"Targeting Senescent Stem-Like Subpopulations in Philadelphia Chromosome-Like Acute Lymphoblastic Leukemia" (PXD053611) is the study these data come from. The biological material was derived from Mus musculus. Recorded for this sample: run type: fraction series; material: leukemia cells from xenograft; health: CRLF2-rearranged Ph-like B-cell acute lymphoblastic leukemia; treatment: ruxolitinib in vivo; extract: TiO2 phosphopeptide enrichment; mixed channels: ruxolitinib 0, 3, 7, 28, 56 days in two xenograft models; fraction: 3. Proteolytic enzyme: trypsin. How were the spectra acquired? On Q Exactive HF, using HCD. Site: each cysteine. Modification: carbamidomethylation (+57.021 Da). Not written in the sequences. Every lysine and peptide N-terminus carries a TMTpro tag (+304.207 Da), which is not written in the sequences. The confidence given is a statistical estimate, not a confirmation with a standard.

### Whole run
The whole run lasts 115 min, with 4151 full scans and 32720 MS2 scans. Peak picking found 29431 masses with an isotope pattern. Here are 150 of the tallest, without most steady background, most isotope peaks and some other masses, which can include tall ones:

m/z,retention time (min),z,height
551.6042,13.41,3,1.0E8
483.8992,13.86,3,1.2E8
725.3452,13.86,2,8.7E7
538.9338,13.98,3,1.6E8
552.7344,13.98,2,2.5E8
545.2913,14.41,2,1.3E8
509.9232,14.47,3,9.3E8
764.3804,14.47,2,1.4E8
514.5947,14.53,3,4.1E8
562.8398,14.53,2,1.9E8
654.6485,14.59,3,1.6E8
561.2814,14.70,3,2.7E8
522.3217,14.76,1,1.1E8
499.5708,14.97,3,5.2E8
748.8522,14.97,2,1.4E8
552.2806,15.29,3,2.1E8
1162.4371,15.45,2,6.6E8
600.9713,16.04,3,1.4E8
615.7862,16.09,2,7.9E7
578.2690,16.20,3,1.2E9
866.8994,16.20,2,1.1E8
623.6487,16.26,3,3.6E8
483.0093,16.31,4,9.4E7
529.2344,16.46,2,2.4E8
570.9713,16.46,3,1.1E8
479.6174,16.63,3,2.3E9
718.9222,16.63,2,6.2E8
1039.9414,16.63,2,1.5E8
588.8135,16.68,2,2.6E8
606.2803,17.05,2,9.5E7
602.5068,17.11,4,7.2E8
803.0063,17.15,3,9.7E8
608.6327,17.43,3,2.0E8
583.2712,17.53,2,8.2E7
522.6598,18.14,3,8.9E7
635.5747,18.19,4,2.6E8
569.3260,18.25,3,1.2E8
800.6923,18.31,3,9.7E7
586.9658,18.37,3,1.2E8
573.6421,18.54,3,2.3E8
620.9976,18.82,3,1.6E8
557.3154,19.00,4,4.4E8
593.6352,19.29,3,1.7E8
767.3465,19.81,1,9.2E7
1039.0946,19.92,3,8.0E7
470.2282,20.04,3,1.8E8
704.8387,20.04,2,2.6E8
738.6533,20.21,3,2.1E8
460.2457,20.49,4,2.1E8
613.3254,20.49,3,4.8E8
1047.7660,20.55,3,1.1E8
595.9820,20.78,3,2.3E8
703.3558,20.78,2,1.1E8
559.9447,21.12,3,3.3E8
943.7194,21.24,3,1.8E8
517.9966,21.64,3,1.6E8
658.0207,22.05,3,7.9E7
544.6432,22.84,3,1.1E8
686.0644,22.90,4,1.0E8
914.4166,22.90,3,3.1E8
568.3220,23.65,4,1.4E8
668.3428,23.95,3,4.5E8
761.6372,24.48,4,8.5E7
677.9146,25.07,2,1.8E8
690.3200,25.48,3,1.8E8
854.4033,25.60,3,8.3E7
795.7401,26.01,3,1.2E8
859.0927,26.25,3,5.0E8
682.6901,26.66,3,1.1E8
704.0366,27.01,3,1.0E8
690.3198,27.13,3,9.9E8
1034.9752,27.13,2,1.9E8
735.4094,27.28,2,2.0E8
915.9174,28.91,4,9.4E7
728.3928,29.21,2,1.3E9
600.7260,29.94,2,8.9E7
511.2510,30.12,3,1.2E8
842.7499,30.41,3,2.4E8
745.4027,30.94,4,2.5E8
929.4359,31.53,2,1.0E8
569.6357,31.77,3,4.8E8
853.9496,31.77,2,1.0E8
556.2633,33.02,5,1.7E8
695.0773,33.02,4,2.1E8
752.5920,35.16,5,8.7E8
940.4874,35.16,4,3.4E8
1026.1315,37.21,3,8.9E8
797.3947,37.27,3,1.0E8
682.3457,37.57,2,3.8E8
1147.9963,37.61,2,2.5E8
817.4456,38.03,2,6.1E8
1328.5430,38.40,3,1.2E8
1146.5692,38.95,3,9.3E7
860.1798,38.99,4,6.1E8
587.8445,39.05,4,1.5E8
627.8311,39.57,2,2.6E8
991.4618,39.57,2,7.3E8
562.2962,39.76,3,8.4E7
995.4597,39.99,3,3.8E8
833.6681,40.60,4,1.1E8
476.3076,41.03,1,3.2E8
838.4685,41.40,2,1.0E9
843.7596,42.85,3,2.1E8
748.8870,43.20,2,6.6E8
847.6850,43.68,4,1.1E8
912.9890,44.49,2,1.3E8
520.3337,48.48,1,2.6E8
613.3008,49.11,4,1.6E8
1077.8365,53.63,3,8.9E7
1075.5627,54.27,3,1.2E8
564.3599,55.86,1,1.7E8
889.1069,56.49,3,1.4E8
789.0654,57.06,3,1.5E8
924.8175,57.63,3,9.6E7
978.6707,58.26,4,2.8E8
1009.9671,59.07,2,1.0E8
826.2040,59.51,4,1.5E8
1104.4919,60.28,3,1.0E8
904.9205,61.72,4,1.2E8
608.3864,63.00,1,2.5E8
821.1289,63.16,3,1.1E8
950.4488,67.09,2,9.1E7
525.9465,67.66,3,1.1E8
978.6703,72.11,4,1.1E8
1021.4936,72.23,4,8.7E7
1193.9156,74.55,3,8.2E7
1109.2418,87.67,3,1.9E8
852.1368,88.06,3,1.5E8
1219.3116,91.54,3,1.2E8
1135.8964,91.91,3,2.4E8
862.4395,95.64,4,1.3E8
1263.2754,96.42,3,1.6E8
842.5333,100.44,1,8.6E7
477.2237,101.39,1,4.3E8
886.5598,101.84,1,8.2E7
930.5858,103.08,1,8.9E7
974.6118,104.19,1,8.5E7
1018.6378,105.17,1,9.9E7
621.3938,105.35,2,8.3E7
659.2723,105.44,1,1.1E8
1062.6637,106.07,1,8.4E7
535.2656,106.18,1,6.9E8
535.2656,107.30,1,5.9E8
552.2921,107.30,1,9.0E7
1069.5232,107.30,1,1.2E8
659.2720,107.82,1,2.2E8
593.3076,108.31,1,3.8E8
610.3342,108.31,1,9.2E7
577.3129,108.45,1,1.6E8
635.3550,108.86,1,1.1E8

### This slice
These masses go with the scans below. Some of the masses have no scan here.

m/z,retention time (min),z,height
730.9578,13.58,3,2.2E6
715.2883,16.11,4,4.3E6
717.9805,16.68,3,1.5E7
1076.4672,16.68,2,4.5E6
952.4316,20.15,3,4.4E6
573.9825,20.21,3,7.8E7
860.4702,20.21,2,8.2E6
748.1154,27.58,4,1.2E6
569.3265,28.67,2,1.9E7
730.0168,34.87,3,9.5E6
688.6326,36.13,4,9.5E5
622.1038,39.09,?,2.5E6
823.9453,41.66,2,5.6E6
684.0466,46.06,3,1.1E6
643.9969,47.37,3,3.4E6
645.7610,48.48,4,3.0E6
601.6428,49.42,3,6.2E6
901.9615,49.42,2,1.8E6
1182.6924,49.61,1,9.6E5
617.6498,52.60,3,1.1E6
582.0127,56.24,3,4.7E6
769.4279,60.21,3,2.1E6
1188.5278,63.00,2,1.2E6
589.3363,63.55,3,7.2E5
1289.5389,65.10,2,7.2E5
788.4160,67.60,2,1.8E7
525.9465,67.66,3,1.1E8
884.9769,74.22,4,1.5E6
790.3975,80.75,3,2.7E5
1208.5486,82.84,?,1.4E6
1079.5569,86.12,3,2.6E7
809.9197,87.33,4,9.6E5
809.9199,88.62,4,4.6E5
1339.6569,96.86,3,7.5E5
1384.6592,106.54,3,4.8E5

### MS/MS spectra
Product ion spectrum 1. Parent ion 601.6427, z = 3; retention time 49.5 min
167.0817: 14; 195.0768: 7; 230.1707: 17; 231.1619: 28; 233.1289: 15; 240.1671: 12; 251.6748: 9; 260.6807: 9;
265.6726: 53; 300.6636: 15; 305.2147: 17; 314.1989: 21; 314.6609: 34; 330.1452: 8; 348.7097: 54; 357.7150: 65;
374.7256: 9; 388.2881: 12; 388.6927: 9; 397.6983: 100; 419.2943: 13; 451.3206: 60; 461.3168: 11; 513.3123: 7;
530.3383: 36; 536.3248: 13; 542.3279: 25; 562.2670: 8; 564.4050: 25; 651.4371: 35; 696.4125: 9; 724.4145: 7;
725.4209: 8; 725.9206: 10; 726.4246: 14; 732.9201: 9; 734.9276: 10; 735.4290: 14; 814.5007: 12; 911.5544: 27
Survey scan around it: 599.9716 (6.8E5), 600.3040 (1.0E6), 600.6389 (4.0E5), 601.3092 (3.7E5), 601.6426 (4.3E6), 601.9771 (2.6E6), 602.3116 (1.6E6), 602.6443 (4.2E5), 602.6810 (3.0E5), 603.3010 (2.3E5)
Best match: RS[+79.9663]PS[+79.9663]PYSLK
ID confidence: probable, 95%
Fragment matches:
- b4-H3PO4++, 397.70
- y1, 451.32
- b2-H3PO4++, 265.67
- b2-H3PO4, 530.34
- y3, 651.44
- b2++, 314.66
- b1++, 231.16
- y5, 911.55
- y2, 564.41
- b3-H3PO4++, 314.20
- whole tag, 305.21
- y4, 814.50
- b1, 461.32

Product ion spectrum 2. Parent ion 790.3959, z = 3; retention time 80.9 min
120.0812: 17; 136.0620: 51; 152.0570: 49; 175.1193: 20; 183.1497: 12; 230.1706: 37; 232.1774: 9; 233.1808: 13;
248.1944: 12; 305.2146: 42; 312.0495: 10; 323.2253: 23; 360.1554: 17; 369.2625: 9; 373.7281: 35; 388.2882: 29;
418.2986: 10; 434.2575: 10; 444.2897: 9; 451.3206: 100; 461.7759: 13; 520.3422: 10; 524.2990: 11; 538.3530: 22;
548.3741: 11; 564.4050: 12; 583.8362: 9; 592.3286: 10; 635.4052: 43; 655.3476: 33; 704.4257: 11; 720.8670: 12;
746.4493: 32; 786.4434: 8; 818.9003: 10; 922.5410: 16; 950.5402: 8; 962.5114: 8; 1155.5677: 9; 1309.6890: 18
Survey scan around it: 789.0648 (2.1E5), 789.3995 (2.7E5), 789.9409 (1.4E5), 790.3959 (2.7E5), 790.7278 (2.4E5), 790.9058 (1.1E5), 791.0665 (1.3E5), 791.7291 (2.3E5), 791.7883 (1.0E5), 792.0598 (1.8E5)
Best match: RIGDGFPFDEES[+79.9663]PSK
ID confidence: confident, 99%
Fragment matches:
- y1, 451.32
- y3, 635.41
- whole tag, 305.21
- b4++, 373.73
- b9++, 655.35
- b4, 746.45
- y2, 538.35
- b9, 1309.69
- imm F, 120.08
- internal-PFD, 360.16
- a6, 922.54
- y4-H3PO4, 704.43
- b7++, 524.30
- b12-H3PO4++, 818.90
- y2-H2O, 520.34
- y6-H3PO4, 962.51
- b6, 950.54
- b5-NH3, 786.44

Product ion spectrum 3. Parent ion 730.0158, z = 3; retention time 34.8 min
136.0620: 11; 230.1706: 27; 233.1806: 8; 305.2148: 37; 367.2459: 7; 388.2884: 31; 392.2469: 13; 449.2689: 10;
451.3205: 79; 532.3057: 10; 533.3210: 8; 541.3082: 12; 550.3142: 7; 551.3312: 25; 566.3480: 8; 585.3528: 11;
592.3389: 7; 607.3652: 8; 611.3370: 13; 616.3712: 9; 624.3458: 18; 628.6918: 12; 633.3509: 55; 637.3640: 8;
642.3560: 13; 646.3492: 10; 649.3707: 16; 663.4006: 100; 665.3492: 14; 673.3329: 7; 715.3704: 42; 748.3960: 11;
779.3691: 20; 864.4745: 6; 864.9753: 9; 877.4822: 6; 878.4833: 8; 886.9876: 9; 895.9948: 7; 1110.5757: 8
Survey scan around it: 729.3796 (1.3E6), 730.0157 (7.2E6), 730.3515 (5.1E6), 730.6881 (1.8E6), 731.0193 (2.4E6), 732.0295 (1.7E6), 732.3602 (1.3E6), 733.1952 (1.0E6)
Best match: SGM[+15.9949]NS[+79.9663]PLRTT[+79.9663]PDK
ID confidence: likely, 80%
Lower-ranked matches: SGM[+15.9949]NS[+79.9663]PLRT[+79.9663]TPDK [unlikely, 20%]
Localization is not certain.
Fragment matches under the best match:
- y3, 663.40
- y1, 451.32
- whole tag, 305.21
- b5-H3PO4, 779.37
- b1, 392.25
- b4-CH4SO, 646.35
- b2, 449.27
- b3-CH4SO, 532.31
- y8-H3PO4++, 607.37
- y2, 566.35
- internal-PLR, 367.25

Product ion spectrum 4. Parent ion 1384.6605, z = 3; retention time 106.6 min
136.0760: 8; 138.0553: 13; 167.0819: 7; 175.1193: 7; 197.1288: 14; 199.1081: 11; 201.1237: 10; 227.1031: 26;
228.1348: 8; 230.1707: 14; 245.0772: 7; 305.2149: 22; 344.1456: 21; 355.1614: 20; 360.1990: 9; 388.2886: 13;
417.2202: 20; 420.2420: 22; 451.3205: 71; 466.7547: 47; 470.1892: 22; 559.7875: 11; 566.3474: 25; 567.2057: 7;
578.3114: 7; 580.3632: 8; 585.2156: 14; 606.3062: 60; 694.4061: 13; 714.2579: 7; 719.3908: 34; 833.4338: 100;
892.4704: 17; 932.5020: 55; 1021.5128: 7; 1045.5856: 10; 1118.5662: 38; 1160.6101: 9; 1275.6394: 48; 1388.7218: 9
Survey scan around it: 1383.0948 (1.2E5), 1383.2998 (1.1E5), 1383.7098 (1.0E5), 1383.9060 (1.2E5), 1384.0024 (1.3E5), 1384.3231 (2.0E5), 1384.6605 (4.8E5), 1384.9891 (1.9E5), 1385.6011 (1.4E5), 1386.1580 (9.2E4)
Best match: DGELNVLDDILTEVPEQDDELYNPES[+79.9663]EQDK isolated at M+2
ID confidence: probable, 95%
Fragment matches:
- b5, 833.43
- y1, 451.32
- b3, 606.31
- b6, 932.50
- b9, 1275.64
- y7-H3PO4, 1118.57
- b4, 719.39
- internal-PE, 227.10
- y2, 566.35
- b1, 420.24
- internal-PEQD, 470.19
- whole tag, 305.21
- internal-LDD, 344.15
- internal-PEQ, 355.16
- y5-H3PO4, 892.47
- internal-VP, 197.13
- internal-PEQDD, 585.22
- y3, 694.41
- internal-PE-CO, 199.11
- y7-H3PO4++, 559.79
- b7, 1045.59
- b8, 1160.61
- b10, 1388.72
- internal-LN, 228.13
- imm Y, 136.08
- a3, 578.31
- internal-PEQDDE, 714.26
- internal-DE, 245.08
- y6-H3PO4, 1021.51

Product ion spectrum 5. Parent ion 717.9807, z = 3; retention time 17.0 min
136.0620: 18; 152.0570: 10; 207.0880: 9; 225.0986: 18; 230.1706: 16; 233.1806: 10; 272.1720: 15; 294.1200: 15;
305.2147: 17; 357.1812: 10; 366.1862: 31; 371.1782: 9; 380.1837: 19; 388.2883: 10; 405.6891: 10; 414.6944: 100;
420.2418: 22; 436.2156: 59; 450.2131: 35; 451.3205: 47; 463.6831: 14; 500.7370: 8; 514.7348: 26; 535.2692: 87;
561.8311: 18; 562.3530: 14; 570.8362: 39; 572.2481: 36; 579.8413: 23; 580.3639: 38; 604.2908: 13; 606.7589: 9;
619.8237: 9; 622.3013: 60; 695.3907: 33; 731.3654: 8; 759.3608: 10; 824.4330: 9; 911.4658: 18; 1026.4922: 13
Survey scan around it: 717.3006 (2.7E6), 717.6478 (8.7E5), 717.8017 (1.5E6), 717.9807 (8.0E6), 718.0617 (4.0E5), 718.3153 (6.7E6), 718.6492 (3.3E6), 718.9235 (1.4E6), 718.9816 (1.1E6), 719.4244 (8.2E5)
Best match: DDSHS[+79.9663]AEDSEDEK
ID confidence: confident, 99%
Fragment matches:
- b5-H3PO4++, 414.69
- b2, 535.27
- b3, 622.30
- y1, 451.32
- y2, 580.36
- b8-H3PO4++, 572.25
- b6-H3PO4++, 450.21
- y3, 695.39
- b7-H3PO4++, 514.73
- b1, 420.24
- b4++, 380.18
- y5, 911.47
- internal-SH, 225.10
- whole tag, 305.21
- b5++, 463.68
- y2-H2O, 562.35
- b3-H2O, 604.29
- y6, 1026.49
- b4, 759.36
- y4, 824.43
- b4-H2O++, 371.18
- internal-SH-H2O, 207.09
- a4, 731.37

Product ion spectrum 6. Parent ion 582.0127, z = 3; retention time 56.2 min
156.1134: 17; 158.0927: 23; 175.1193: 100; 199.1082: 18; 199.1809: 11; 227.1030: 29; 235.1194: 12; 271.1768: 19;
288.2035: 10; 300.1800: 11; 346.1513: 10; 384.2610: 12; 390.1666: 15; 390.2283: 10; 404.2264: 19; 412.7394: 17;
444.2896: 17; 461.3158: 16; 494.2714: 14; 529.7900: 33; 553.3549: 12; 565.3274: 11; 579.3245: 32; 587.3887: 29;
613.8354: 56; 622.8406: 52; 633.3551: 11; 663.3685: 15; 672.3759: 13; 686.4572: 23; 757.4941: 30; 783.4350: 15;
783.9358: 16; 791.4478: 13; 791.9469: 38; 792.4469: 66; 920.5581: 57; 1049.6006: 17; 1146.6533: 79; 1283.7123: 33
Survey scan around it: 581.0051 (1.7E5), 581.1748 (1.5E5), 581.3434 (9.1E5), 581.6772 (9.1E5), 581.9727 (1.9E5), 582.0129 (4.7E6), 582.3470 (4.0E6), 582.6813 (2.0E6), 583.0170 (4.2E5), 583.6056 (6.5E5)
Best match: RHPEYAVSVLLR
ID confidence: confident, 99%
Fragment matches:
- y1, 175.12
- y10, 1146.65
- y8, 920.56
- b8-H2O++, 613.84
- b8++, 622.84
- y11, 1283.71
- b6++, 529.79
- b7++, 579.32
- y7, 757.49
- y5, 587.39
- internal-PE, 227.10
- y1-NH3, 158.09
- y6, 686.46
- y2-NH3, 271.18
- b4-NH3++, 404.23
- internal-PE-CO, 199.11
- y9, 1049.60
- b4++, 412.74
- b1, 461.32
- internal-PEY, 390.17
- b9-H2O++, 663.37
- b5++, 494.27
- b9++, 672.38
- internal-HP, 235.12
- y3-NH3, 384.26
- y11-H2O++, 633.36
- y2, 288.20

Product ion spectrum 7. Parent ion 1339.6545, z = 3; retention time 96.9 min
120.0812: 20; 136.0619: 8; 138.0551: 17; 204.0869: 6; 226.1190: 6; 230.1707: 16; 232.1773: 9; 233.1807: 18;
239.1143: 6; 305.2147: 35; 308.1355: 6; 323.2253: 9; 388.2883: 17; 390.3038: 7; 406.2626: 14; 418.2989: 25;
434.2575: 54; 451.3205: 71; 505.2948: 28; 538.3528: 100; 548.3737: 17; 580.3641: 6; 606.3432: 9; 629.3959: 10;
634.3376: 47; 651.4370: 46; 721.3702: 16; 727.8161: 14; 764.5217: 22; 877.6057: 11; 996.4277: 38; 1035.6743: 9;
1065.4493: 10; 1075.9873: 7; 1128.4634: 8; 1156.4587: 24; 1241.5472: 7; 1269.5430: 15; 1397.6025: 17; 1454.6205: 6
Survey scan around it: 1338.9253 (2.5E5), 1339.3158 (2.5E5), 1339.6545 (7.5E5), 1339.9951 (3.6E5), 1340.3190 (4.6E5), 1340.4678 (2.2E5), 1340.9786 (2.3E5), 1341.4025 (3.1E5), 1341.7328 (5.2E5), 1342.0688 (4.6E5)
Best match: EAESCDCLQGFQLTHSLGGGTGS[+79.9663]GM[+15.9949]GTLLISK isolated at M+1
ID confidence: unlikely, 25%
Lower-ranked matches: EAESCDCLQGFQLTHS[+79.9663]LGGGTGSGM[+15.9949]GTLLISK isolated at M+1 [unlikely, 25%]; EAESCDCLQGFQLTHSLGGGT[+79.9663]GSGM[+15.9949]GTLLISK isolated at M+1 [unlikely, 15%]; EAESCDCLQGFQLT[+79.9663]HSLGGGTGSGM[+15.9949]GTLLISK isolated at M+1 [unlikely, 15%]
Localization is not certain.
Fragment matches under the best match:
- y2, 538.35
- y1, 451.32
- b1, 434.26
- b3, 634.34
- y3, 651.44
- b6, 996.43
- whole tag, 305.21
- b2, 505.29
- b7, 1156.46
- y4, 764.52
- imm F, 120.08
- b9, 1397.60
- b4, 721.37
- b8, 1269.54
- a1, 406.26
- y5, 877.61
- y7, 1035.67
- a3, 606.34
- a7, 1128.46
- b16-NH3++, 1075.99
- a8, 1241.55
- internal-TH, 239.11
- b10, 1454.62

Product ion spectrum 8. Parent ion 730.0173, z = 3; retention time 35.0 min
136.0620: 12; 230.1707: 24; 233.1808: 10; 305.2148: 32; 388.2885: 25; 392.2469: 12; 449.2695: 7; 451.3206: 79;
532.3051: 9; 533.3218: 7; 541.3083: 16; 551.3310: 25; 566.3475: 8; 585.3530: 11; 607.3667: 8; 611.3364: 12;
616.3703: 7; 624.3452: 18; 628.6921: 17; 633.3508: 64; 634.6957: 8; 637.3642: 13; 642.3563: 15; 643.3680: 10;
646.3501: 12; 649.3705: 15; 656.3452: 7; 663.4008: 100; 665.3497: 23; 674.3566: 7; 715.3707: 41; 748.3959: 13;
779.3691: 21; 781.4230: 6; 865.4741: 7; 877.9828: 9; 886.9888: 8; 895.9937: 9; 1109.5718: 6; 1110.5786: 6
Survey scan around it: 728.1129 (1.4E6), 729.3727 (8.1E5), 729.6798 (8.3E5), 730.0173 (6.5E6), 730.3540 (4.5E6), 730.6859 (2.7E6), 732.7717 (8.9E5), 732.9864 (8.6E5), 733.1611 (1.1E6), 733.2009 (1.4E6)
Best match: SGM[+15.9949]NS[+79.9663]PLRTT[+79.9663]PDK
ID confidence: likely, 80%
Lower-ranked matches: SGM[+15.9949]NS[+79.9663]PLRT[+79.9663]TPDK [unlikely, 20%]
Localization is not certain.
Fragment matches under the best match:
- y3, 663.40
- y1, 451.32
- whole tag, 305.21
- b5-H3PO4, 779.37
- b1, 392.25
- b4-CH4SO, 646.35
- b3-CH4SO, 532.31
- y2, 566.35
- y8-H3PO4++, 607.37
- b2, 449.27

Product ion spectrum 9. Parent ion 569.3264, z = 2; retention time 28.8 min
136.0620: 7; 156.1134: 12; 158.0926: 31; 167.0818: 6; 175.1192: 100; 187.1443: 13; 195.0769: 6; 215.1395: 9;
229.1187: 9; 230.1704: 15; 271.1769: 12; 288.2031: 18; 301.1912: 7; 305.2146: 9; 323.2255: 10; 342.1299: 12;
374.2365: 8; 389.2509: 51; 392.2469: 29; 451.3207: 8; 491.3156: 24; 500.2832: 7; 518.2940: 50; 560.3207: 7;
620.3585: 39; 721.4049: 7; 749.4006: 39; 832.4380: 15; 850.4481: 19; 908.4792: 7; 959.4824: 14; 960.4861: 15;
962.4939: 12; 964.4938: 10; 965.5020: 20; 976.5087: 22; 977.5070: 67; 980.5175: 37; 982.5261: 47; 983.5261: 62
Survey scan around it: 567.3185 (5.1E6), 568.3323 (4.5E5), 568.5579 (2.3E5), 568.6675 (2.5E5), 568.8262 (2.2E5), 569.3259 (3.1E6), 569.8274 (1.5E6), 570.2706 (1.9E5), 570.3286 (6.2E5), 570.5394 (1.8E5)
Best match: SVEETLR
ID confidence: confident, 99%
Fragment matches:
- y1, 175.12
- y3, 389.25
- y4, 518.29
- b3, 620.36
- b4, 749.40
- y1-NH3, 158.09
- b1, 392.25
- b2, 491.32
- b5, 850.45
- y2, 288.20
- b5-H2O, 832.44
- internal-TL-CO, 187.14
- y2-NH3, 271.18
- whole tag, 305.21
- internal-VE, 229.12
- internal-TL, 215.14
- y4-H2O, 500.28
- a4, 721.40
- precursor-H2O++, 560.32

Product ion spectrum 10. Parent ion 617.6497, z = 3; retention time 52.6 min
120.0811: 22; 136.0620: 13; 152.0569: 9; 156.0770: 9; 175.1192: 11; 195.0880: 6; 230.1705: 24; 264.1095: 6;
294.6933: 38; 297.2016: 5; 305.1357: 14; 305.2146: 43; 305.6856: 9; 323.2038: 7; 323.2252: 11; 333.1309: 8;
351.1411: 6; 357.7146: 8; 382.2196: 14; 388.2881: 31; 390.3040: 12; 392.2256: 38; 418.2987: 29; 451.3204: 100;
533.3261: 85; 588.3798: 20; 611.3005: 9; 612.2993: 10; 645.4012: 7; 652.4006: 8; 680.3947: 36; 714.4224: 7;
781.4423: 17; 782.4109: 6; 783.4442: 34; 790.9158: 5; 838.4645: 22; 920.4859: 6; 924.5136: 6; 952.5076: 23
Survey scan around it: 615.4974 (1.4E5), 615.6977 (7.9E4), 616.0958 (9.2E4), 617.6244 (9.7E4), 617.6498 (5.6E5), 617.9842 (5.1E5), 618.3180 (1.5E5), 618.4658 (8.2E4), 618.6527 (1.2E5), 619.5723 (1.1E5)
Best match: LDFTGNSS[+79.9663]GHK
ID confidence: probable, 95%
Fragment matches:
- y1, 451.32
- b2, 533.33
- whole tag, 305.21
- y2++, 294.69
- b3, 680.39
- b1, 418.30
- b6, 952.51
- imm F, 120.08
- b5, 838.46
- y2, 588.38
- b4, 781.44
- a1, 390.30
- y4-H3PO4++, 357.71
- a3, 652.40
- y3++, 323.20
- y4-H3PO4, 714.42
- y3, 645.40
- internal-GH, 195.09
- a6, 924.51

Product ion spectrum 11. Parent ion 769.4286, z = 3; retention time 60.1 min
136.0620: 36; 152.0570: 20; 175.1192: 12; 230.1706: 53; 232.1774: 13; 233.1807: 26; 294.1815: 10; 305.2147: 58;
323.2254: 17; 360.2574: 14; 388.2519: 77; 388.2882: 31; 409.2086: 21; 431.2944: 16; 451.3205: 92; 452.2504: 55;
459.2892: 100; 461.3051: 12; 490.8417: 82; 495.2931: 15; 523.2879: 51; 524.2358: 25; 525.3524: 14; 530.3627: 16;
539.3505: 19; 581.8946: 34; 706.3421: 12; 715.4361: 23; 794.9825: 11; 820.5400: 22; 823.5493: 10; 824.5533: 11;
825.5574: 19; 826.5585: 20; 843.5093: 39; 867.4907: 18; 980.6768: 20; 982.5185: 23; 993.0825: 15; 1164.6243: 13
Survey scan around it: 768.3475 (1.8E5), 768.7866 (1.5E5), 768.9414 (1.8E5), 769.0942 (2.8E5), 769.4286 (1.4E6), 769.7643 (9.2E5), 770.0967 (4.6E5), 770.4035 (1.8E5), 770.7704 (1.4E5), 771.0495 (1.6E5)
Best match: M[+15.9949]S[+79.9663]PT[+79.9663]IGKQLLK isolated at M+2
ID confidence: possible, 40%
Fragment matches:
- y1, 451.32
- whole tag, 305.21
- b1, 452.25
- y9++, 843.51
- y8++, 794.98

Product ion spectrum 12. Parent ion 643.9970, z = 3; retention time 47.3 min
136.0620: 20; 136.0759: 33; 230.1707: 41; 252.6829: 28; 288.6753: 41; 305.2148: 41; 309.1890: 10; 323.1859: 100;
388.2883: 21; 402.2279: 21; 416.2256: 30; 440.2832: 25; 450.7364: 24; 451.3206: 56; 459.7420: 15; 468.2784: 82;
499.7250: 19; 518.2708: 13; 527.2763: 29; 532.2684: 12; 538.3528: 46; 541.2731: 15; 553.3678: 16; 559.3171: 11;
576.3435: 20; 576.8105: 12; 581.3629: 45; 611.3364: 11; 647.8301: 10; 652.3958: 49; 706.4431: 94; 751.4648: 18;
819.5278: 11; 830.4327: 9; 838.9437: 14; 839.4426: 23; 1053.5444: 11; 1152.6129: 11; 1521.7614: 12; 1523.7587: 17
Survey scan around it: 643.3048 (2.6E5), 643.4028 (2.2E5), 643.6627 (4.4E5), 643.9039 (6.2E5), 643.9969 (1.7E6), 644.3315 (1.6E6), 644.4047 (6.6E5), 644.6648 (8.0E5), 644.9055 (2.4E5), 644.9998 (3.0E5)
Best match: RDS[+79.9663]WSYVNSK
ID confidence: confident, 99%
Fragment matches:
- b3-H3PO4++, 323.19
- y1, 451.32
- y3, 652.40
- y2, 538.35
- b2++, 288.68
- whole tag, 305.21
- imm Y, 136.08
- b4-H3PO4++, 416.23
- b2, 576.34
- b5-H2O++, 499.73
- y4, 751.46
- b6-H3PO4++, 541.27
- b5-H3PO4++, 459.74
- precursor-H3PO4+++, 611.34
- b2-NH3, 559.32
- b8-H3PO4++, 647.83

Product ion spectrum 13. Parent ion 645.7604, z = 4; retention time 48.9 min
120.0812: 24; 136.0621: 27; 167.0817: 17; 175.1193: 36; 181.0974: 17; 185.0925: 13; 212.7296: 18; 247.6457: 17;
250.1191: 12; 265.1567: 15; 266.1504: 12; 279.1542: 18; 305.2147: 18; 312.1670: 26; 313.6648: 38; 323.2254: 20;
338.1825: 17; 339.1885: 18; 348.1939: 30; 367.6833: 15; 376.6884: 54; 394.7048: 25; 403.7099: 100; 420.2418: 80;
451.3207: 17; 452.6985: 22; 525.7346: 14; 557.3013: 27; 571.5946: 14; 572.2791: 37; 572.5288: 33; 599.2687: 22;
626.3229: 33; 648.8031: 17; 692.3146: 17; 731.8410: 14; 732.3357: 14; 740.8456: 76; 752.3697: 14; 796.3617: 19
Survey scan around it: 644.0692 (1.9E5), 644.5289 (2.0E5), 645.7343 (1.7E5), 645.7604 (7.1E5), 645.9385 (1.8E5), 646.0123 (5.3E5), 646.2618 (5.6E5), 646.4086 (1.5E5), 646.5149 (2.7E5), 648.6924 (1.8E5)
Best match: DHS[+79.9663]PT[+79.9663]PSVFNS[+79.9663]DEERYR
ID confidence: confident, 98%
Fragment matches:
- b1, 420.24
- y12-H3PO4++, 740.85
- y5++, 376.69
- b3-H3PO4++, 313.66
- y1, 175.12
- b3-H3PO4, 626.32
- b2, 557.30
- y4++, 312.17
- imm F, 120.08
- y9-H3PO4++, 599.27
- b5-H3PO4++, 452.70
- whole tag, 305.21
- b2++, 279.15
- y2, 338.18
- internal-PS-H2O, 167.08
- y11-H3PO4++, 692.31
- y10-H3PO4++, 648.80
- y3++, 247.65
- y5-H2O++, 367.68
- y5, 752.37
- y8-H3PO4++, 525.73
- internal-PS, 185.09

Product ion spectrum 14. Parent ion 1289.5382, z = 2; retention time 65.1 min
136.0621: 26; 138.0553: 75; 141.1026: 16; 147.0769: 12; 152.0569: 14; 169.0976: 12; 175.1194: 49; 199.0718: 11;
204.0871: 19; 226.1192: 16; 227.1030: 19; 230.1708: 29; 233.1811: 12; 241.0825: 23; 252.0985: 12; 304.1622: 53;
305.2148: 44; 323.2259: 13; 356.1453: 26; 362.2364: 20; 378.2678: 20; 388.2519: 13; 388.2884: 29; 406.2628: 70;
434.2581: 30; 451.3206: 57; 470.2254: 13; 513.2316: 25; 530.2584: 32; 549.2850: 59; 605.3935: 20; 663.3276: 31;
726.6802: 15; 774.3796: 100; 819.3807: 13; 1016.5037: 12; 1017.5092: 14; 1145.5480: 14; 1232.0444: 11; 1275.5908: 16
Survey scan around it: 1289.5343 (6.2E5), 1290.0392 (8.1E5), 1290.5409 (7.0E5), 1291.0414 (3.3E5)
Best match: EDNS[+79.9663]SEEEEEIEPFPEER
ID confidence: possible, 55%
Lower-ranked matches: EDNSS[+79.9663]EEEEEIEPFPEER [possible, 45%]
Localization is not certain.
Fragment matches under the best match:
- y6, 774.38
- a1, 406.26
- b2, 549.29
- y2, 304.16
- y1, 175.12
- whole tag, 305.21
- y4, 530.26
- b3, 663.33
- b1, 434.26
- internal-PEE, 356.15
- y4-NH3, 513.23
- internal-EP, 227.10
- y9, 1145.55
- y8 isotope, 1017.51
- b5-H3PO4, 819.38
- y8, 1016.50

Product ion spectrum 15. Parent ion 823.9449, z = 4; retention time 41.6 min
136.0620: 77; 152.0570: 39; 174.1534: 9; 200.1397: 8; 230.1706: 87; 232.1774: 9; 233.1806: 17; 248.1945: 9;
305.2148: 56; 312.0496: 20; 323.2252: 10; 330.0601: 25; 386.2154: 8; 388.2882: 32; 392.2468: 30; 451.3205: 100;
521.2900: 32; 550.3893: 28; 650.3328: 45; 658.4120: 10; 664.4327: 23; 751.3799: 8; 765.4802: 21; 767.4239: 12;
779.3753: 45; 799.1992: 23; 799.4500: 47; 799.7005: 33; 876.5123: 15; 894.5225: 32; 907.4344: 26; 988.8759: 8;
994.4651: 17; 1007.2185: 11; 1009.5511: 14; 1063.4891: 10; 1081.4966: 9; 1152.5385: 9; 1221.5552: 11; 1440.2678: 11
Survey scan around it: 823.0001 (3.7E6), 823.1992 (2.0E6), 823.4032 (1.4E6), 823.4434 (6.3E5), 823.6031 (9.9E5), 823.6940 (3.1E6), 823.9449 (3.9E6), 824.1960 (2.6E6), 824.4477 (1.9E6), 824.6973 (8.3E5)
Best match: SEEEQSSAS[+79.9663]VKKDETNVK isolated at M+1
ID confidence: probable, 95%
Fragment matches:
- y1, 451.32
- whole tag, 305.21
- precursor-H3PO4++++ isotope, 799.45
- b3, 650.33
- b4, 779.38
- precursor-H3PO4++++ 2nd isotope, 799.70
- b2, 521.29
- y5, 894.52
- b1, 392.25
- y2, 550.39
- b5, 907.43
- precursor-H3PO4++++, 799.20
- y3, 664.43
- y4, 765.48
- b6, 994.47
- y5-H2O, 876.51
- y6, 1009.55
- b9-H3PO4, 1221.56
- b7-H2O, 1063.49
- y9+++, 658.41
- b8, 1152.54
- b7, 1081.50
- a4, 751.38

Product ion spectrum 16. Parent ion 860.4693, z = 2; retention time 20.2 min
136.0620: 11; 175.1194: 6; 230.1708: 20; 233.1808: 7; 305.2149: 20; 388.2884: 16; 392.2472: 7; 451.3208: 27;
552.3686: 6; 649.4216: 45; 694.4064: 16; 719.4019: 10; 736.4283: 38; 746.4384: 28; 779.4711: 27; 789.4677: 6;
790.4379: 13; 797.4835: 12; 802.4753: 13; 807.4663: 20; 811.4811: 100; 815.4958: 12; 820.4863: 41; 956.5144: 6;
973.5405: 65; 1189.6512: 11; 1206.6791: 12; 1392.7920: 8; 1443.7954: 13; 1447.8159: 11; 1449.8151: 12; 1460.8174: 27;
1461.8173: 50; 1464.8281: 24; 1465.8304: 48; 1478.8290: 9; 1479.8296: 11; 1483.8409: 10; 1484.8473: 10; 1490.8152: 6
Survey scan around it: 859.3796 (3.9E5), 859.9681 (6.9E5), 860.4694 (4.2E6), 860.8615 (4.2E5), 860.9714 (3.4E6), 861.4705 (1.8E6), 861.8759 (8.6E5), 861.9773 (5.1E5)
Best match: SSTRAPS[+79.9663]PTK
ID confidence: confident, 99%
Fragment matches:
- precursor-H3PO4++, 811.48
- b7-H3PO4, 973.54
- y3, 649.42
- b4, 736.43
- y1, 451.32
- a5, 779.47
- b5, 807.47
- whole tag, 305.21
- b5-NH3, 790.44
- y5-H3PO4, 815.50
- b4-NH3, 719.40
- b1, 392.25
- y2, 552.37

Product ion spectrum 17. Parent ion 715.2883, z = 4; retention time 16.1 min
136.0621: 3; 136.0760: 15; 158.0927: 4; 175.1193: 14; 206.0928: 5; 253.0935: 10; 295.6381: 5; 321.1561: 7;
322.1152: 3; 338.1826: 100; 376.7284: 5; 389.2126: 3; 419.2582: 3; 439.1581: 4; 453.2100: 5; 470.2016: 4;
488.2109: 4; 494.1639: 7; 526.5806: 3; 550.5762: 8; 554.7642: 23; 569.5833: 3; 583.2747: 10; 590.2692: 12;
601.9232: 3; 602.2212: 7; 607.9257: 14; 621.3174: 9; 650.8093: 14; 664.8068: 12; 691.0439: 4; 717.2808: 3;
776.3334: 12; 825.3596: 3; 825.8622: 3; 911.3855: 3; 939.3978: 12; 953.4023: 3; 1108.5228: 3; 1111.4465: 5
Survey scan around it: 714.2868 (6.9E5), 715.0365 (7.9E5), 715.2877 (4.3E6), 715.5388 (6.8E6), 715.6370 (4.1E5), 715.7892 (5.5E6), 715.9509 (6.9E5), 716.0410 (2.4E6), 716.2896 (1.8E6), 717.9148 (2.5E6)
Best match: NSDRSEDGYHS[+79.9663]DGDYGEHDYR
ID confidence: confident, 99%
Fragment matches:
- y2, 338.18
- b7++, 554.76
- imm Y, 136.08
- y1, 175.12
- y4, 590.27
- b9++, 664.81
- y6, 776.33
- y7, 939.40
- internal-HD, 253.09
- b8++, 583.27
- b3, 621.32
- y2-NH3, 321.16
- y4++, 295.64
- y3, 453.21
- y9, 1111.45
- y1-NH3, 158.09
- y7++, 470.20
- internal-DRSE, 488.21
- internal-GEHD, 439.16
- b14-H3PO4++, 911.39
- b7, 1108.52
- b12-H3PO4++ isotope, 825.86
- b1, 419.26
- b4++, 389.21
- b12-H3PO4++, 825.36

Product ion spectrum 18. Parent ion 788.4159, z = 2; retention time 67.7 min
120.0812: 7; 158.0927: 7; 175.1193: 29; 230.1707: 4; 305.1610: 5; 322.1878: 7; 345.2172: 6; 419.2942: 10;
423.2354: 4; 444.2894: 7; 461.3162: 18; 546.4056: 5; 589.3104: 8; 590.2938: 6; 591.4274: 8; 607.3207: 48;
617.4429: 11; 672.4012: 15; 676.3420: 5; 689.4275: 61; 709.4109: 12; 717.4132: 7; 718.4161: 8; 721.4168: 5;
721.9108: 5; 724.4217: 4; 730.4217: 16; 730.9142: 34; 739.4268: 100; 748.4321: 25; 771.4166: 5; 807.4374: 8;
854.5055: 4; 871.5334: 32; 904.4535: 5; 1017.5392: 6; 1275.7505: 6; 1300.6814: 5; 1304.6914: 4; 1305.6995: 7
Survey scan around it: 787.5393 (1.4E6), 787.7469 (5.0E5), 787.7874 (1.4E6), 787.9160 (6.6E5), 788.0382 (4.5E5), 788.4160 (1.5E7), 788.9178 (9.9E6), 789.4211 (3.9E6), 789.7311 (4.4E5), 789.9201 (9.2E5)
Best match: RIDIS[+79.9663]PSTFR
ID confidence: confident, 99%
Fragment matches:
- precursor-H3PO4++, 739.43
- b3, 689.43
- y5, 607.32
- b5-H3PO4, 871.53
- y1, 175.12
- b1, 461.32
- b3-NH3, 672.40
- y5-H2O, 589.31
- imm F, 120.08
- y2, 322.19
- y1-NH3, 158.09
- y5-NH3, 590.29
- y9-H3PO4, 1017.54
- y6-H3PO4, 676.34
- y2-NH3, 305.16
- y8-H3PO4, 904.45
- a2, 546.41
- y3, 423.24

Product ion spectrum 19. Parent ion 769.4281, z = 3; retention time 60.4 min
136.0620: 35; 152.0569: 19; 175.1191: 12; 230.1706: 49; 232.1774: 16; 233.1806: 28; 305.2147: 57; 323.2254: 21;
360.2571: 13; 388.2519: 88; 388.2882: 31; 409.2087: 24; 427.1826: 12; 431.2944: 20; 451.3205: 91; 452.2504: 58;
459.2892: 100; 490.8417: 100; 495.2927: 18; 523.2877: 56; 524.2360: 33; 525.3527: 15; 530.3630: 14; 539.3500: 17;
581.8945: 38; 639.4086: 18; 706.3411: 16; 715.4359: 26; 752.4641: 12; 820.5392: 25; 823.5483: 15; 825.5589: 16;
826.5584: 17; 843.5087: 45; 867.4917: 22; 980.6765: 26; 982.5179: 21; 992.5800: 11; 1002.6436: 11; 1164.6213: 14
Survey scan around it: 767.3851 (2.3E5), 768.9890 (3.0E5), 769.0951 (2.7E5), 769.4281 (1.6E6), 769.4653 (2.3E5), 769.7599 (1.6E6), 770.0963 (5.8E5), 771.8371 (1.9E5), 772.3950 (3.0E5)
Best match: no reliable match

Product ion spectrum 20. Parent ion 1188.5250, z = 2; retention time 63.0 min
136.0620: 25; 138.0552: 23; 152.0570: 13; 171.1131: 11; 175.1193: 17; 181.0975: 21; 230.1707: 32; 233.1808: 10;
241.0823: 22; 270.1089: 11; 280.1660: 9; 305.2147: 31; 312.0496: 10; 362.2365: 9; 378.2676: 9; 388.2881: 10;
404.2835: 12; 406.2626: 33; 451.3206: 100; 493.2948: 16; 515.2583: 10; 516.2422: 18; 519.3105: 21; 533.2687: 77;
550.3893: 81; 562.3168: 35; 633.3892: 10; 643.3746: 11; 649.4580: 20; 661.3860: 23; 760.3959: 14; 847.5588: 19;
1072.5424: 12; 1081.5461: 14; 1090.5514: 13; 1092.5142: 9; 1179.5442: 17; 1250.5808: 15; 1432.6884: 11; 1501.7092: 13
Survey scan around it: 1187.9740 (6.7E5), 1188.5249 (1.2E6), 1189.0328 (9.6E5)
Best match: TSS[+79.9663]VSS[+79.9663]LASACTGGIPSSSR
ID confidence: possible, 60%
Lower-ranked matches: TSSVS[+79.9663]S[+79.9663]LASACTGGIPSSSR [unlikely, 20%]; TSS[+79.9663]VS[+79.9663]SLASACTGGIPSSSR [unlikely, 15%]
Localization is not certain.
Fragment matches under the best match:
- y5, 533.27
- b3-H3PO4, 562.32
- b1, 406.26
- whole tag, 305.21
- b4-H3PO4, 661.39
- y5-NH3, 516.24
- y1, 175.12
- y12, 1179.54
- b2, 493.29
- y13, 1250.58
- y8, 760.40
- y15-H3PO4, 1432.69
- y5-H2O, 515.26
- a1, 378.27
- y11, 1092.51

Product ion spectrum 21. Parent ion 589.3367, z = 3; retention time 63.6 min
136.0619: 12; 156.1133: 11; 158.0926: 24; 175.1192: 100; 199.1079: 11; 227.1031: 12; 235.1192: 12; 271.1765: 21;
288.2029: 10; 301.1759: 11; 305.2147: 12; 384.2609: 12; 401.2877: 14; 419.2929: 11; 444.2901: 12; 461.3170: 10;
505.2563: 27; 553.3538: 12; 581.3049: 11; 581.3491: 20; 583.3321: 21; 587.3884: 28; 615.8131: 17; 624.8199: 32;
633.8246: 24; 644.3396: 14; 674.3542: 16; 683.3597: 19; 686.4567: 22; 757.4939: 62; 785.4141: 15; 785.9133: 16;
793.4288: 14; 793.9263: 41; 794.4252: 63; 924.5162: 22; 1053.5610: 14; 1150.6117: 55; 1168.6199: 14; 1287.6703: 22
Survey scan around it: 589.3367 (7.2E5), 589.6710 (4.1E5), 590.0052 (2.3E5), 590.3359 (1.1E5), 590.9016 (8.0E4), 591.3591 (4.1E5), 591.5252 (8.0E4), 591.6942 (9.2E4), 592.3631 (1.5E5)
Against scan 6, the neutral mass is about 21.97 Da heavier. Recurring here: scan 6's b1, y1, y2, y5, y6 and y7. Shifted by that mass, divided by the ion's charge: scan 6's b5++ to 505.26, b8++ to 633.82, b9++ to 683.36.
Best match: RHPEYAVSVLLR + a sodium ion in place of a proton (+21.982 Da) (site open)
ID confidence: probable, 90%
Fragment matches:
- y1, 175.12
- y7, 757.49
- b8-H2O++, 624.82
- y5, 587.39
- b5++, 505.26
- y1-NH3, 158.09
- b8++, 633.82
- y6, 686.46
- y2-NH3, 271.18
- precursor-H2O+++, 583.33
- b2-NH3, 581.35
- b9++, 683.36
- b9-H2O++, 674.35
- y3, 401.29
- y11-H2O++, 644.34
- y9-H2O, 1053.56
- whole tag, 305.21
- y3-NH3, 384.26
- internal-HP, 235.12
- b7-H2O++, 581.30
- b1, 461.32
- y2, 288.20

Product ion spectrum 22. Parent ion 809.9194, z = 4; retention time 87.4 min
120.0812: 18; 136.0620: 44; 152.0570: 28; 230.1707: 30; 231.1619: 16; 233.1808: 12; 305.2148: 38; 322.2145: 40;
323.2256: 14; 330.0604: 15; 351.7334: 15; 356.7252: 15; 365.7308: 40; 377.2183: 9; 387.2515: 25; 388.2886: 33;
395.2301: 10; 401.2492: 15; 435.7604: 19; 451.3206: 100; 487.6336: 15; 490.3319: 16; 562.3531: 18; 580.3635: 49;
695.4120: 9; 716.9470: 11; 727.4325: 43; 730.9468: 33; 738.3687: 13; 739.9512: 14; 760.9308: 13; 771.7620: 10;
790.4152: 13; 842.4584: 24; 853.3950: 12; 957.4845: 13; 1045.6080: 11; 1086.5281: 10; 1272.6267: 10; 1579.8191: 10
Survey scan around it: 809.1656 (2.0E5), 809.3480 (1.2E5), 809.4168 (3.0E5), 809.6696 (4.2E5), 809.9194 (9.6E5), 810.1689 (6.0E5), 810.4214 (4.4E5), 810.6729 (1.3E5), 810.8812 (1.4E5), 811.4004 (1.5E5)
Best match: RLS[+79.9663]SAS[+79.9663]TGKPPLSVEDDFEK isolated at M+1
ID confidence: possible, 45%
Lower-ranked matches: RLS[+79.9663]SAST[+79.9663]GKPPLSVEDDFEK isolated at M+1 [possible, 40%]; RLSS[+79.9663]AS[+79.9663]TGKPPLSVEDDFEK isolated at M+1 [unlikely, 5%]; RLSS[+79.9663]AST[+79.9663]GKPPLSVEDDFEK isolated at M+1 [unlikely, 5%]
Localization is not certain.
Fragment matches under the best match:
- y1, 451.32
- y2, 580.36
- y3, 727.43
- b3-H3PO4++, 322.21
- b4-H3PO4++, 365.73
- whole tag, 305.21
- y4, 842.46
- y2-H2O, 562.35
- imm F, 120.08
- b1++, 231.16
- internal-GK, 490.33
- b5-H3PO4++, 401.25
- y5, 957.48
- y11++, 790.42
- y6, 1086.53
- internal-PPLS, 395.23
- y8, 1272.63
- y11, 1579.82

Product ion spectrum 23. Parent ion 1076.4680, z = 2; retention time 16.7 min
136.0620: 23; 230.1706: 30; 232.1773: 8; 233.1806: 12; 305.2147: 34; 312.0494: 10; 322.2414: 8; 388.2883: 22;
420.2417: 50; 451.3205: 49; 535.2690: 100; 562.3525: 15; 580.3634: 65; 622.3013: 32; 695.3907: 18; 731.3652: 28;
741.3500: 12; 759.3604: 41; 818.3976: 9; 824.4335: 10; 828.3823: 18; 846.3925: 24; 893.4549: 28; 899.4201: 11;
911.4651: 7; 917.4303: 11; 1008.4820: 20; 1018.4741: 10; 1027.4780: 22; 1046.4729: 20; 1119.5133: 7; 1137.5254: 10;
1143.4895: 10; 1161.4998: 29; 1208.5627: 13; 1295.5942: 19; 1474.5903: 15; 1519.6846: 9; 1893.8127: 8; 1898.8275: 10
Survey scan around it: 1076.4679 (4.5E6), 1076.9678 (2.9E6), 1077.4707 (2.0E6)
Same neutral mass as scan 5, in a different charge state and at about the same time. A modification may sit on another residue here, which would move the fragments between the two sites. Shared peaks include that scan's b1, b2, b3, b4, y1, y2, y3 and y4.
Best match: DDSHSAEDS[+79.9663]EDEK
ID confidence: confident, 99%
Fragment matches:
- b2, 535.27
- y2, 580.36
- b1, 420.24
- y1, 451.32
- b4, 759.36
- whole tag, 305.21
- b3, 622.30
- b8, 1161.50
- a4, 731.37
- y5-H3PO4, 893.45
- b5, 846.39
- precursor-H3PO4++, 1027.48
- y6-H3PO4, 1008.48
- b7, 1046.47
- y9-H3PO4, 1295.59
- y3, 695.39
- b5-H2O, 828.38
- y2-H2O, 562.35
- b11-H3PO4, 1474.59
- y8-H3PO4, 1208.56
- b4-H2O, 741.35
- b6-H2O, 899.42
- b6, 917.43
- y7-H3PO4, 1137.53
- b8-H2O, 1143.49
- y4, 824.43
- a7, 1018.47
- a5, 818.40
- y11-H3PO4, 1519.68

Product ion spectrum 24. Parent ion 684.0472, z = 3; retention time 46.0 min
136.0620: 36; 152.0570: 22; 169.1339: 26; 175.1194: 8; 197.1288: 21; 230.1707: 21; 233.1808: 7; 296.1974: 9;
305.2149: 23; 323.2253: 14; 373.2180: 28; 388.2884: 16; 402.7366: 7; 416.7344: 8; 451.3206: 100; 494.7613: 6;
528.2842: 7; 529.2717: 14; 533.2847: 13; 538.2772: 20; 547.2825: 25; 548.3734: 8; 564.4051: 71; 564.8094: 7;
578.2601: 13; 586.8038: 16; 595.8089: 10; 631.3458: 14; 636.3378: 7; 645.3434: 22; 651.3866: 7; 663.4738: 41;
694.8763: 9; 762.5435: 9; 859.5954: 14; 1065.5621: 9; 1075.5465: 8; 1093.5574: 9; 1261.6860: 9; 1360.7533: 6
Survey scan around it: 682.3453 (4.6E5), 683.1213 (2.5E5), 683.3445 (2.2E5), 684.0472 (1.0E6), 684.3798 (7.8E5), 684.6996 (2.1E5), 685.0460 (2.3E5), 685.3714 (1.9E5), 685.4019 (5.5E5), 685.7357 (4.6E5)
Best match: RTNS[+79.9663]SSSSPVVLK
ID confidence: likely, 80%
Lower-ranked matches: RT[+79.9663]NSSSSSPVVLK [unlikely, 10%]
Localization is not certain.
Fragment matches under the best match:
- y1, 451.32
- y2, 564.41
- y3, 663.47
- b4-H3PO4++, 373.22
- internal-PV-CO, 169.13
- b8-H3PO4++, 547.28
- whole tag, 305.21
- b10-H3PO4++, 645.34
- internal-PV, 197.13
- y5, 859.60
- b9-H3PO4++, 595.81
- y4, 762.54
- internal-PVV, 296.20
- b8-H3PO4, 1093.56
- b11-H3PO4++, 694.88
- b5-H3PO4++, 416.73
- precursor-H3PO4+++, 651.39

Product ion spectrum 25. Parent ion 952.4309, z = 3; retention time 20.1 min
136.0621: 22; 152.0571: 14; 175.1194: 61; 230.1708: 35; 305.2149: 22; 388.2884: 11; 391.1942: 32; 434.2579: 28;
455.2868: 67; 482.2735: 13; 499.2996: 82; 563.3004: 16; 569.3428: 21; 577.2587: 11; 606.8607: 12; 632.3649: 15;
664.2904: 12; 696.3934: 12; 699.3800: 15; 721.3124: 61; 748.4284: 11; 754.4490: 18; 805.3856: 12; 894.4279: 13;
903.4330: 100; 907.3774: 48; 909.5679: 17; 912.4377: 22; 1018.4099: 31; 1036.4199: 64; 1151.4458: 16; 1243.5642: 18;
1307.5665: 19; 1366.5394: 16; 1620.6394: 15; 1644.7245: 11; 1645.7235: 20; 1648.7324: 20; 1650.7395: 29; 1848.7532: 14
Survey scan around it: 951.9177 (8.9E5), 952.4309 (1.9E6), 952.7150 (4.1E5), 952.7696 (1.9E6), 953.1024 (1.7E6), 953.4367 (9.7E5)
Best match: KGDVEGS[+79.9663]QSQDEGEGSGESER
ID confidence: confident, 99%
Fragment matches:
- b3++, 455.29
- y10, 1036.42
- y1, 175.12
- y7, 721.31
- y9, 907.38
- y3, 391.19
- y10-H2O, 1018.41
- whole tag, 305.21
- b5++, 569.34
- b3, 909.57
- y11, 1151.45
- y13, 1366.54
- y16-H3PO4, 1620.64
- b7-H3PO4++, 632.36
- y18-H3PO4, 1848.75
- y6, 664.29
- b8-H3PO4++, 696.39
- y5, 577.26

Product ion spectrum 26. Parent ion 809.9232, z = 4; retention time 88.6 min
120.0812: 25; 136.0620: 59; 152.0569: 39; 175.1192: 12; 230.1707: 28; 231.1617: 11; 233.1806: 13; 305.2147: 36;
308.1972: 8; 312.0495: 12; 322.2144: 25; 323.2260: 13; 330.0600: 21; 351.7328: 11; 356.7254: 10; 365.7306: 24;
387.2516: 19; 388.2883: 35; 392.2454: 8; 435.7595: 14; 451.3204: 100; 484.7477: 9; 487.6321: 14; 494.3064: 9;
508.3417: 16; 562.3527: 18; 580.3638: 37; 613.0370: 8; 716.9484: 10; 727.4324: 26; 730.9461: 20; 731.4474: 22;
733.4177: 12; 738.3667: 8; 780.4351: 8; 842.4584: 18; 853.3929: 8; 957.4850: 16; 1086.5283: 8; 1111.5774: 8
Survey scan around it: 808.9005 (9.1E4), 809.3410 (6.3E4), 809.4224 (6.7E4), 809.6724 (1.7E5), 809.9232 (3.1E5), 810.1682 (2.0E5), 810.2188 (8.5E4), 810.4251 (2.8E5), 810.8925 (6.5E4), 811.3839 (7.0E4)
Best match: RLS[+79.9663]SAS[+79.9663]TGKPPLSVEDDFEK isolated at M+1
ID confidence: likely, 65%
Lower-ranked matches: RLSS[+79.9663]AS[+79.9663]TGKPPLSVEDDFEK isolated at M+1 [unlikely, 10%]; RLS[+79.9663]S[+79.9663]ASTGKPPLSVEDDFEK isolated at M+1 [unlikely, 5%]
Localization is not certain.
Fragment matches under the best match:
- y1, 451.32
- y2, 580.36
- whole tag, 305.21
- y3, 727.43
- imm F, 120.08
- b3-H3PO4++, 322.21
- b4-H3PO4++, 365.73
- y2-H2O, 562.35
- y4, 842.46
- y5, 957.49
- b1++, 231.16
- b6-H3PO4++, 484.75
- internal-PPL, 308.20
- y6, 1086.53

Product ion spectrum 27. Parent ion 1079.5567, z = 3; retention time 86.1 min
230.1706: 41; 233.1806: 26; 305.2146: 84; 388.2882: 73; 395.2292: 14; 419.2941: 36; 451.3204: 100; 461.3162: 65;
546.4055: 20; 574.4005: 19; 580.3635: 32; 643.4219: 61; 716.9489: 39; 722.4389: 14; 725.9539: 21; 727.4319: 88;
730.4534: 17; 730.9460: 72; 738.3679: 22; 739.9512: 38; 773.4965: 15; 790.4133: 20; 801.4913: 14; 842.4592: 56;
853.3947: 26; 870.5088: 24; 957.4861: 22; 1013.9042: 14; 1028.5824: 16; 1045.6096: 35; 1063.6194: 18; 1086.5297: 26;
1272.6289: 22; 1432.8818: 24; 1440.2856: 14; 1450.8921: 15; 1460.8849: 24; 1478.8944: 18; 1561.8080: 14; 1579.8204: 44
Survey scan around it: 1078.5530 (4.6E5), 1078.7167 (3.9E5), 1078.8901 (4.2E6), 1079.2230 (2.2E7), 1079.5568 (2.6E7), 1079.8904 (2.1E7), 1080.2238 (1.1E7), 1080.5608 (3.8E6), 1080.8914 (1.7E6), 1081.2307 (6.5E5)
Best match: RLS[+79.9663]SAST[+79.9663]GKPPLSVEDDFEK isolated at M+1
ID confidence: unlikely, 20%
Lower-ranked matches: RLS[+79.9663]SASTGKPPLS[+79.9663]VEDDFEK isolated at M+1 [unlikely, 20%]; RLS[+79.9663]SAS[+79.9663]TGKPPLSVEDDFEK isolated at M+1 [unlikely, 15%]; RLSS[+79.9663]AST[+79.9663]GKPPLSVEDDFEK isolated at M+1 [unlikely, 10%]
Localization is not certain.
Fragment matches under the best match:
- y1, 451.32
- y3, 727.43
- whole tag, 305.21
- b1, 461.32
- b3-H3PO4, 643.42
- y4, 842.46
- y11, 1579.82
- y2, 580.36
- y6, 1086.53
- y5, 957.49
- y8, 1272.63
- a2, 546.41
- y11++, 790.41
- b2, 574.40
- b4-H3PO4, 730.45
- internal-PPLS, 395.23
- y11-H2O, 1561.81
- b5-H3PO4, 801.49

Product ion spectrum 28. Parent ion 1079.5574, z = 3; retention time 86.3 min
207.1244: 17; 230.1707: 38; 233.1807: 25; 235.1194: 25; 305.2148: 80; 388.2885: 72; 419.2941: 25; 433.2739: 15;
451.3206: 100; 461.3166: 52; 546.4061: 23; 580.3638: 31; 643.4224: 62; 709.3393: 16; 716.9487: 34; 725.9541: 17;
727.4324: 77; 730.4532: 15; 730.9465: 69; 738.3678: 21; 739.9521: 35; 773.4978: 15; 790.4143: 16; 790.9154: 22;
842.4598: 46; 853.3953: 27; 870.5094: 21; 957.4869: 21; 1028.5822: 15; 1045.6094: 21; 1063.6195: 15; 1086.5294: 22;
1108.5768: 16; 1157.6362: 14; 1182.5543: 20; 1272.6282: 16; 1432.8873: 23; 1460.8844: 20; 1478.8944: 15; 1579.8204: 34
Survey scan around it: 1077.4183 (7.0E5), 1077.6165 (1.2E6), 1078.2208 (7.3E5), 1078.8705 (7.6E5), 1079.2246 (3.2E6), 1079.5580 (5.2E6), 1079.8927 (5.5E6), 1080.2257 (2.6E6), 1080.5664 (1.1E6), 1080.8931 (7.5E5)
Best match: RLS[+79.9663]SAS[+79.9663]TGKPPLSVEDDFEK isolated at M+1
ID confidence: unlikely, 25%
Lower-ranked matches: RLS[+79.9663]SAST[+79.9663]GKPPLSVEDDFEK isolated at M+1 [unlikely, 25%]; RLSSAS[+79.9663]T[+79.9663]GKPPLSVEDDFEK isolated at M+1 [unlikely, 15%]; RLSS[+79.9663]AS[+79.9663]TGKPPLSVEDDFEK isolated at M+1 [unlikely, 15%]
Localization is not certain.
Fragment matches under the best match:
- y1, 451.32
- whole tag, 305.21
- y3, 727.43
- b3-H3PO4, 643.42
- b1, 461.32
- y4, 842.46
- y11, 1579.82
- y2, 580.36
- a2, 546.41
- y11++ isotope, 790.92
- y6, 1086.53
- y5, 957.49
- y8, 1272.63
- y11++, 790.41
- b4-H3PO4, 730.45

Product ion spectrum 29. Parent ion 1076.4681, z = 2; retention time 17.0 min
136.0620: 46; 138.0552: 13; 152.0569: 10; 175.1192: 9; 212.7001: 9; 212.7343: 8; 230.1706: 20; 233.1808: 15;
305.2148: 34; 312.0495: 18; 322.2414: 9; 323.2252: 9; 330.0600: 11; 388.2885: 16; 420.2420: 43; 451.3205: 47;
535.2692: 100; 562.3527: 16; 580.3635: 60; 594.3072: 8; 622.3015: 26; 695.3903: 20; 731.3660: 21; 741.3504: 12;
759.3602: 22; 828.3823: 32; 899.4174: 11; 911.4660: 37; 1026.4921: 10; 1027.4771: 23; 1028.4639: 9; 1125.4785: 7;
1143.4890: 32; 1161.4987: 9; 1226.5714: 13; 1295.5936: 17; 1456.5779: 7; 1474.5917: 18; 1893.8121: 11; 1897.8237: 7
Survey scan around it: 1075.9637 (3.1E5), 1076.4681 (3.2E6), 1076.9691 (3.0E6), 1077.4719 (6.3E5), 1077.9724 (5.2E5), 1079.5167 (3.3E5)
The same precursor as scan 23 and at about the same time. A modification may sit on another residue here, which would move the fragments between the two sites. Recurring here: that scan's b1, b2, b3, b4, y1, y2 and y3.
Best match: DDSHS[+79.9663]AEDSEDEK
ID confidence: confident, 99%
Fragment matches:
- b2, 535.27
- y2, 580.36
- y1, 451.32
- b1, 420.24
- y5, 911.47
- whole tag, 305.21
- b5-H3PO4, 828.38
- b8-H3PO4, 1143.49
- b3, 622.30
- precursor-H3PO4++, 1027.48
- b4, 759.36
- a4, 731.37
- y3, 695.39
- b11-H3PO4, 1474.59
- y9-H3PO4, 1295.59
- y2-H2O, 562.35
- y8, 1226.57
- b4-H2O, 741.35
- b6-H3PO4, 899.42
- y6, 1026.49
- b7-H3PO4, 1028.46
- a3, 594.31

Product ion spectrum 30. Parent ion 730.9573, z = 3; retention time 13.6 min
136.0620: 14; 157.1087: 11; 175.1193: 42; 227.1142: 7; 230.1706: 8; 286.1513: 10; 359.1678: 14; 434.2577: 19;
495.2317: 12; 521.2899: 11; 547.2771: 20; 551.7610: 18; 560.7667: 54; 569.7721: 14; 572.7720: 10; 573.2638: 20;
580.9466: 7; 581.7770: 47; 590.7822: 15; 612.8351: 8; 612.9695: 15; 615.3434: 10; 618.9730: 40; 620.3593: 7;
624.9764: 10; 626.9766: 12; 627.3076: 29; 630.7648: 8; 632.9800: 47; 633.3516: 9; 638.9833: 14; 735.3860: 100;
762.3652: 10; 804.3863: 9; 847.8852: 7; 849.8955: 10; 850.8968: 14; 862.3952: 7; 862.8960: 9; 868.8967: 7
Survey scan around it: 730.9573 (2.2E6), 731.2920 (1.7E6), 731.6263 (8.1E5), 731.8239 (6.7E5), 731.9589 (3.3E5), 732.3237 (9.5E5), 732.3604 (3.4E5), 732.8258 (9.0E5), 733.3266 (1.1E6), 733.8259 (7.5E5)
Best match: ESVDSRDS[+79.9663]S[+79.9663]HS[+79.9663]RER
ID confidence: possible, 50%
Lower-ranked matches: ESVDS[+79.9663]RDS[+79.9663]SHS[+79.9663]RER [unlikely, 15%]; ESVDS[+79.9663]RDS[+79.9663]S[+79.9663]HSRER [unlikely, 15%]; ESVDS[+79.9663]RDSS[+79.9663]HS[+79.9663]RER [unlikely, 15%]
Localization is not certain.
Fragment matches under the best match:
- b4, 735.39
- y1, 175.12
- b7++, 547.28
- b1, 434.26
- internal-DSR, 359.17
- b2, 521.29
- y1-H2O, 157.11
- y2-H2O, 286.15
- b3, 620.36

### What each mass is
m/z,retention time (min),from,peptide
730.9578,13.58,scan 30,ESVDSRDS[+79.9663]S[+79.9663]HS[+79.9663]RER (site uncertain)
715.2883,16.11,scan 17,NSDRSEDGYHS[+79.9663]DGDYGEHDYR
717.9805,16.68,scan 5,DDSHS[+79.9663]AEDSEDEK
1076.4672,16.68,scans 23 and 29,DDSHSAEDS[+79.9663]EDEK
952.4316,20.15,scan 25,KGDVEGS[+79.9663]QSQDEGEGSGESER
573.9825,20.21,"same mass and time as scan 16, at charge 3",SSTRAPS[+79.9663]PTK
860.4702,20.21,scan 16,SSTRAPS[+79.9663]PTK
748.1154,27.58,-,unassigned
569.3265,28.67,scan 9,SVEETLR
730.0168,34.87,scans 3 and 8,SGM[+15.9949]NS[+79.9663]PLRTT[+79.9663]PDK (site uncertain)
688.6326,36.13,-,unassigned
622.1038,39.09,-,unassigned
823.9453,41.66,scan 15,SEEEQSSAS[+79.9663]VKKDETNVK isolated at M+1
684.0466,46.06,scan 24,RTNS[+79.9663]SSSSPVVLK (site uncertain)
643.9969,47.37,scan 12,RDS[+79.9663]WSYVNSK
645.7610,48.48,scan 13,DHS[+79.9663]PT[+79.9663]PSVFNS[+79.9663]DEERYR
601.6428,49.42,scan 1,RS[+79.9663]PS[+79.9663]PYSLK
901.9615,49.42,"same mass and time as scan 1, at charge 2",RS[+79.9663]PS[+79.9663]PYSLK
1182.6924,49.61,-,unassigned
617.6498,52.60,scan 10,LDFTGNSS[+79.9663]GHK
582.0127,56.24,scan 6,RHPEYAVSVLLR
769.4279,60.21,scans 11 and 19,M[+15.9949]S[+79.9663]PT[+79.9663]IGKQLLK isolated at M+2 (only a guess)
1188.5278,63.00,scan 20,TSS[+79.9663]VSS[+79.9663]LASACTGGIPSSSR (site uncertain)
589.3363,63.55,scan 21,RHPEYAVSVLLR with a sodium ion in place of a proton (+21.982 Da); the site is not settled
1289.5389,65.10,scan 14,EDNS[+79.9663]SEEEEEIEPFPEER (site uncertain)
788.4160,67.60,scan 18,RIDIS[+79.9663]PSTFR
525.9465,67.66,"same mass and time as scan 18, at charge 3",RIDIS[+79.9663]PSTFR
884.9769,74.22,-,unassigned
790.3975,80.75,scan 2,RIGDGFPFDEES[+79.9663]PSK
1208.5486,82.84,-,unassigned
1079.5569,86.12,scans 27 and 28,RLS[+79.9663]SAS[+79.9663]TGKPPLSVEDDFEK isolated at M+1 (only a guess)
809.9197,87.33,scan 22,RLS[+79.9663]SAS[+79.9663]TGKPPLSVEDDFEK isolated at M+1 (site uncertain)
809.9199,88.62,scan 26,RLS[+79.9663]SAS[+79.9663]TGKPPLSVEDDFEK isolated at M+1 (site uncertain)
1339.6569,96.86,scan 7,EAESCDCLQGFQLTHSLGGGTGS[+79.9663]GM[+15.9949]GTLLISK isolated at M+1 (site uncertain)
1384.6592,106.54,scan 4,DGELNVLDDILTEVPEQDDELYNPES[+79.9663]EQDK isolated at M+2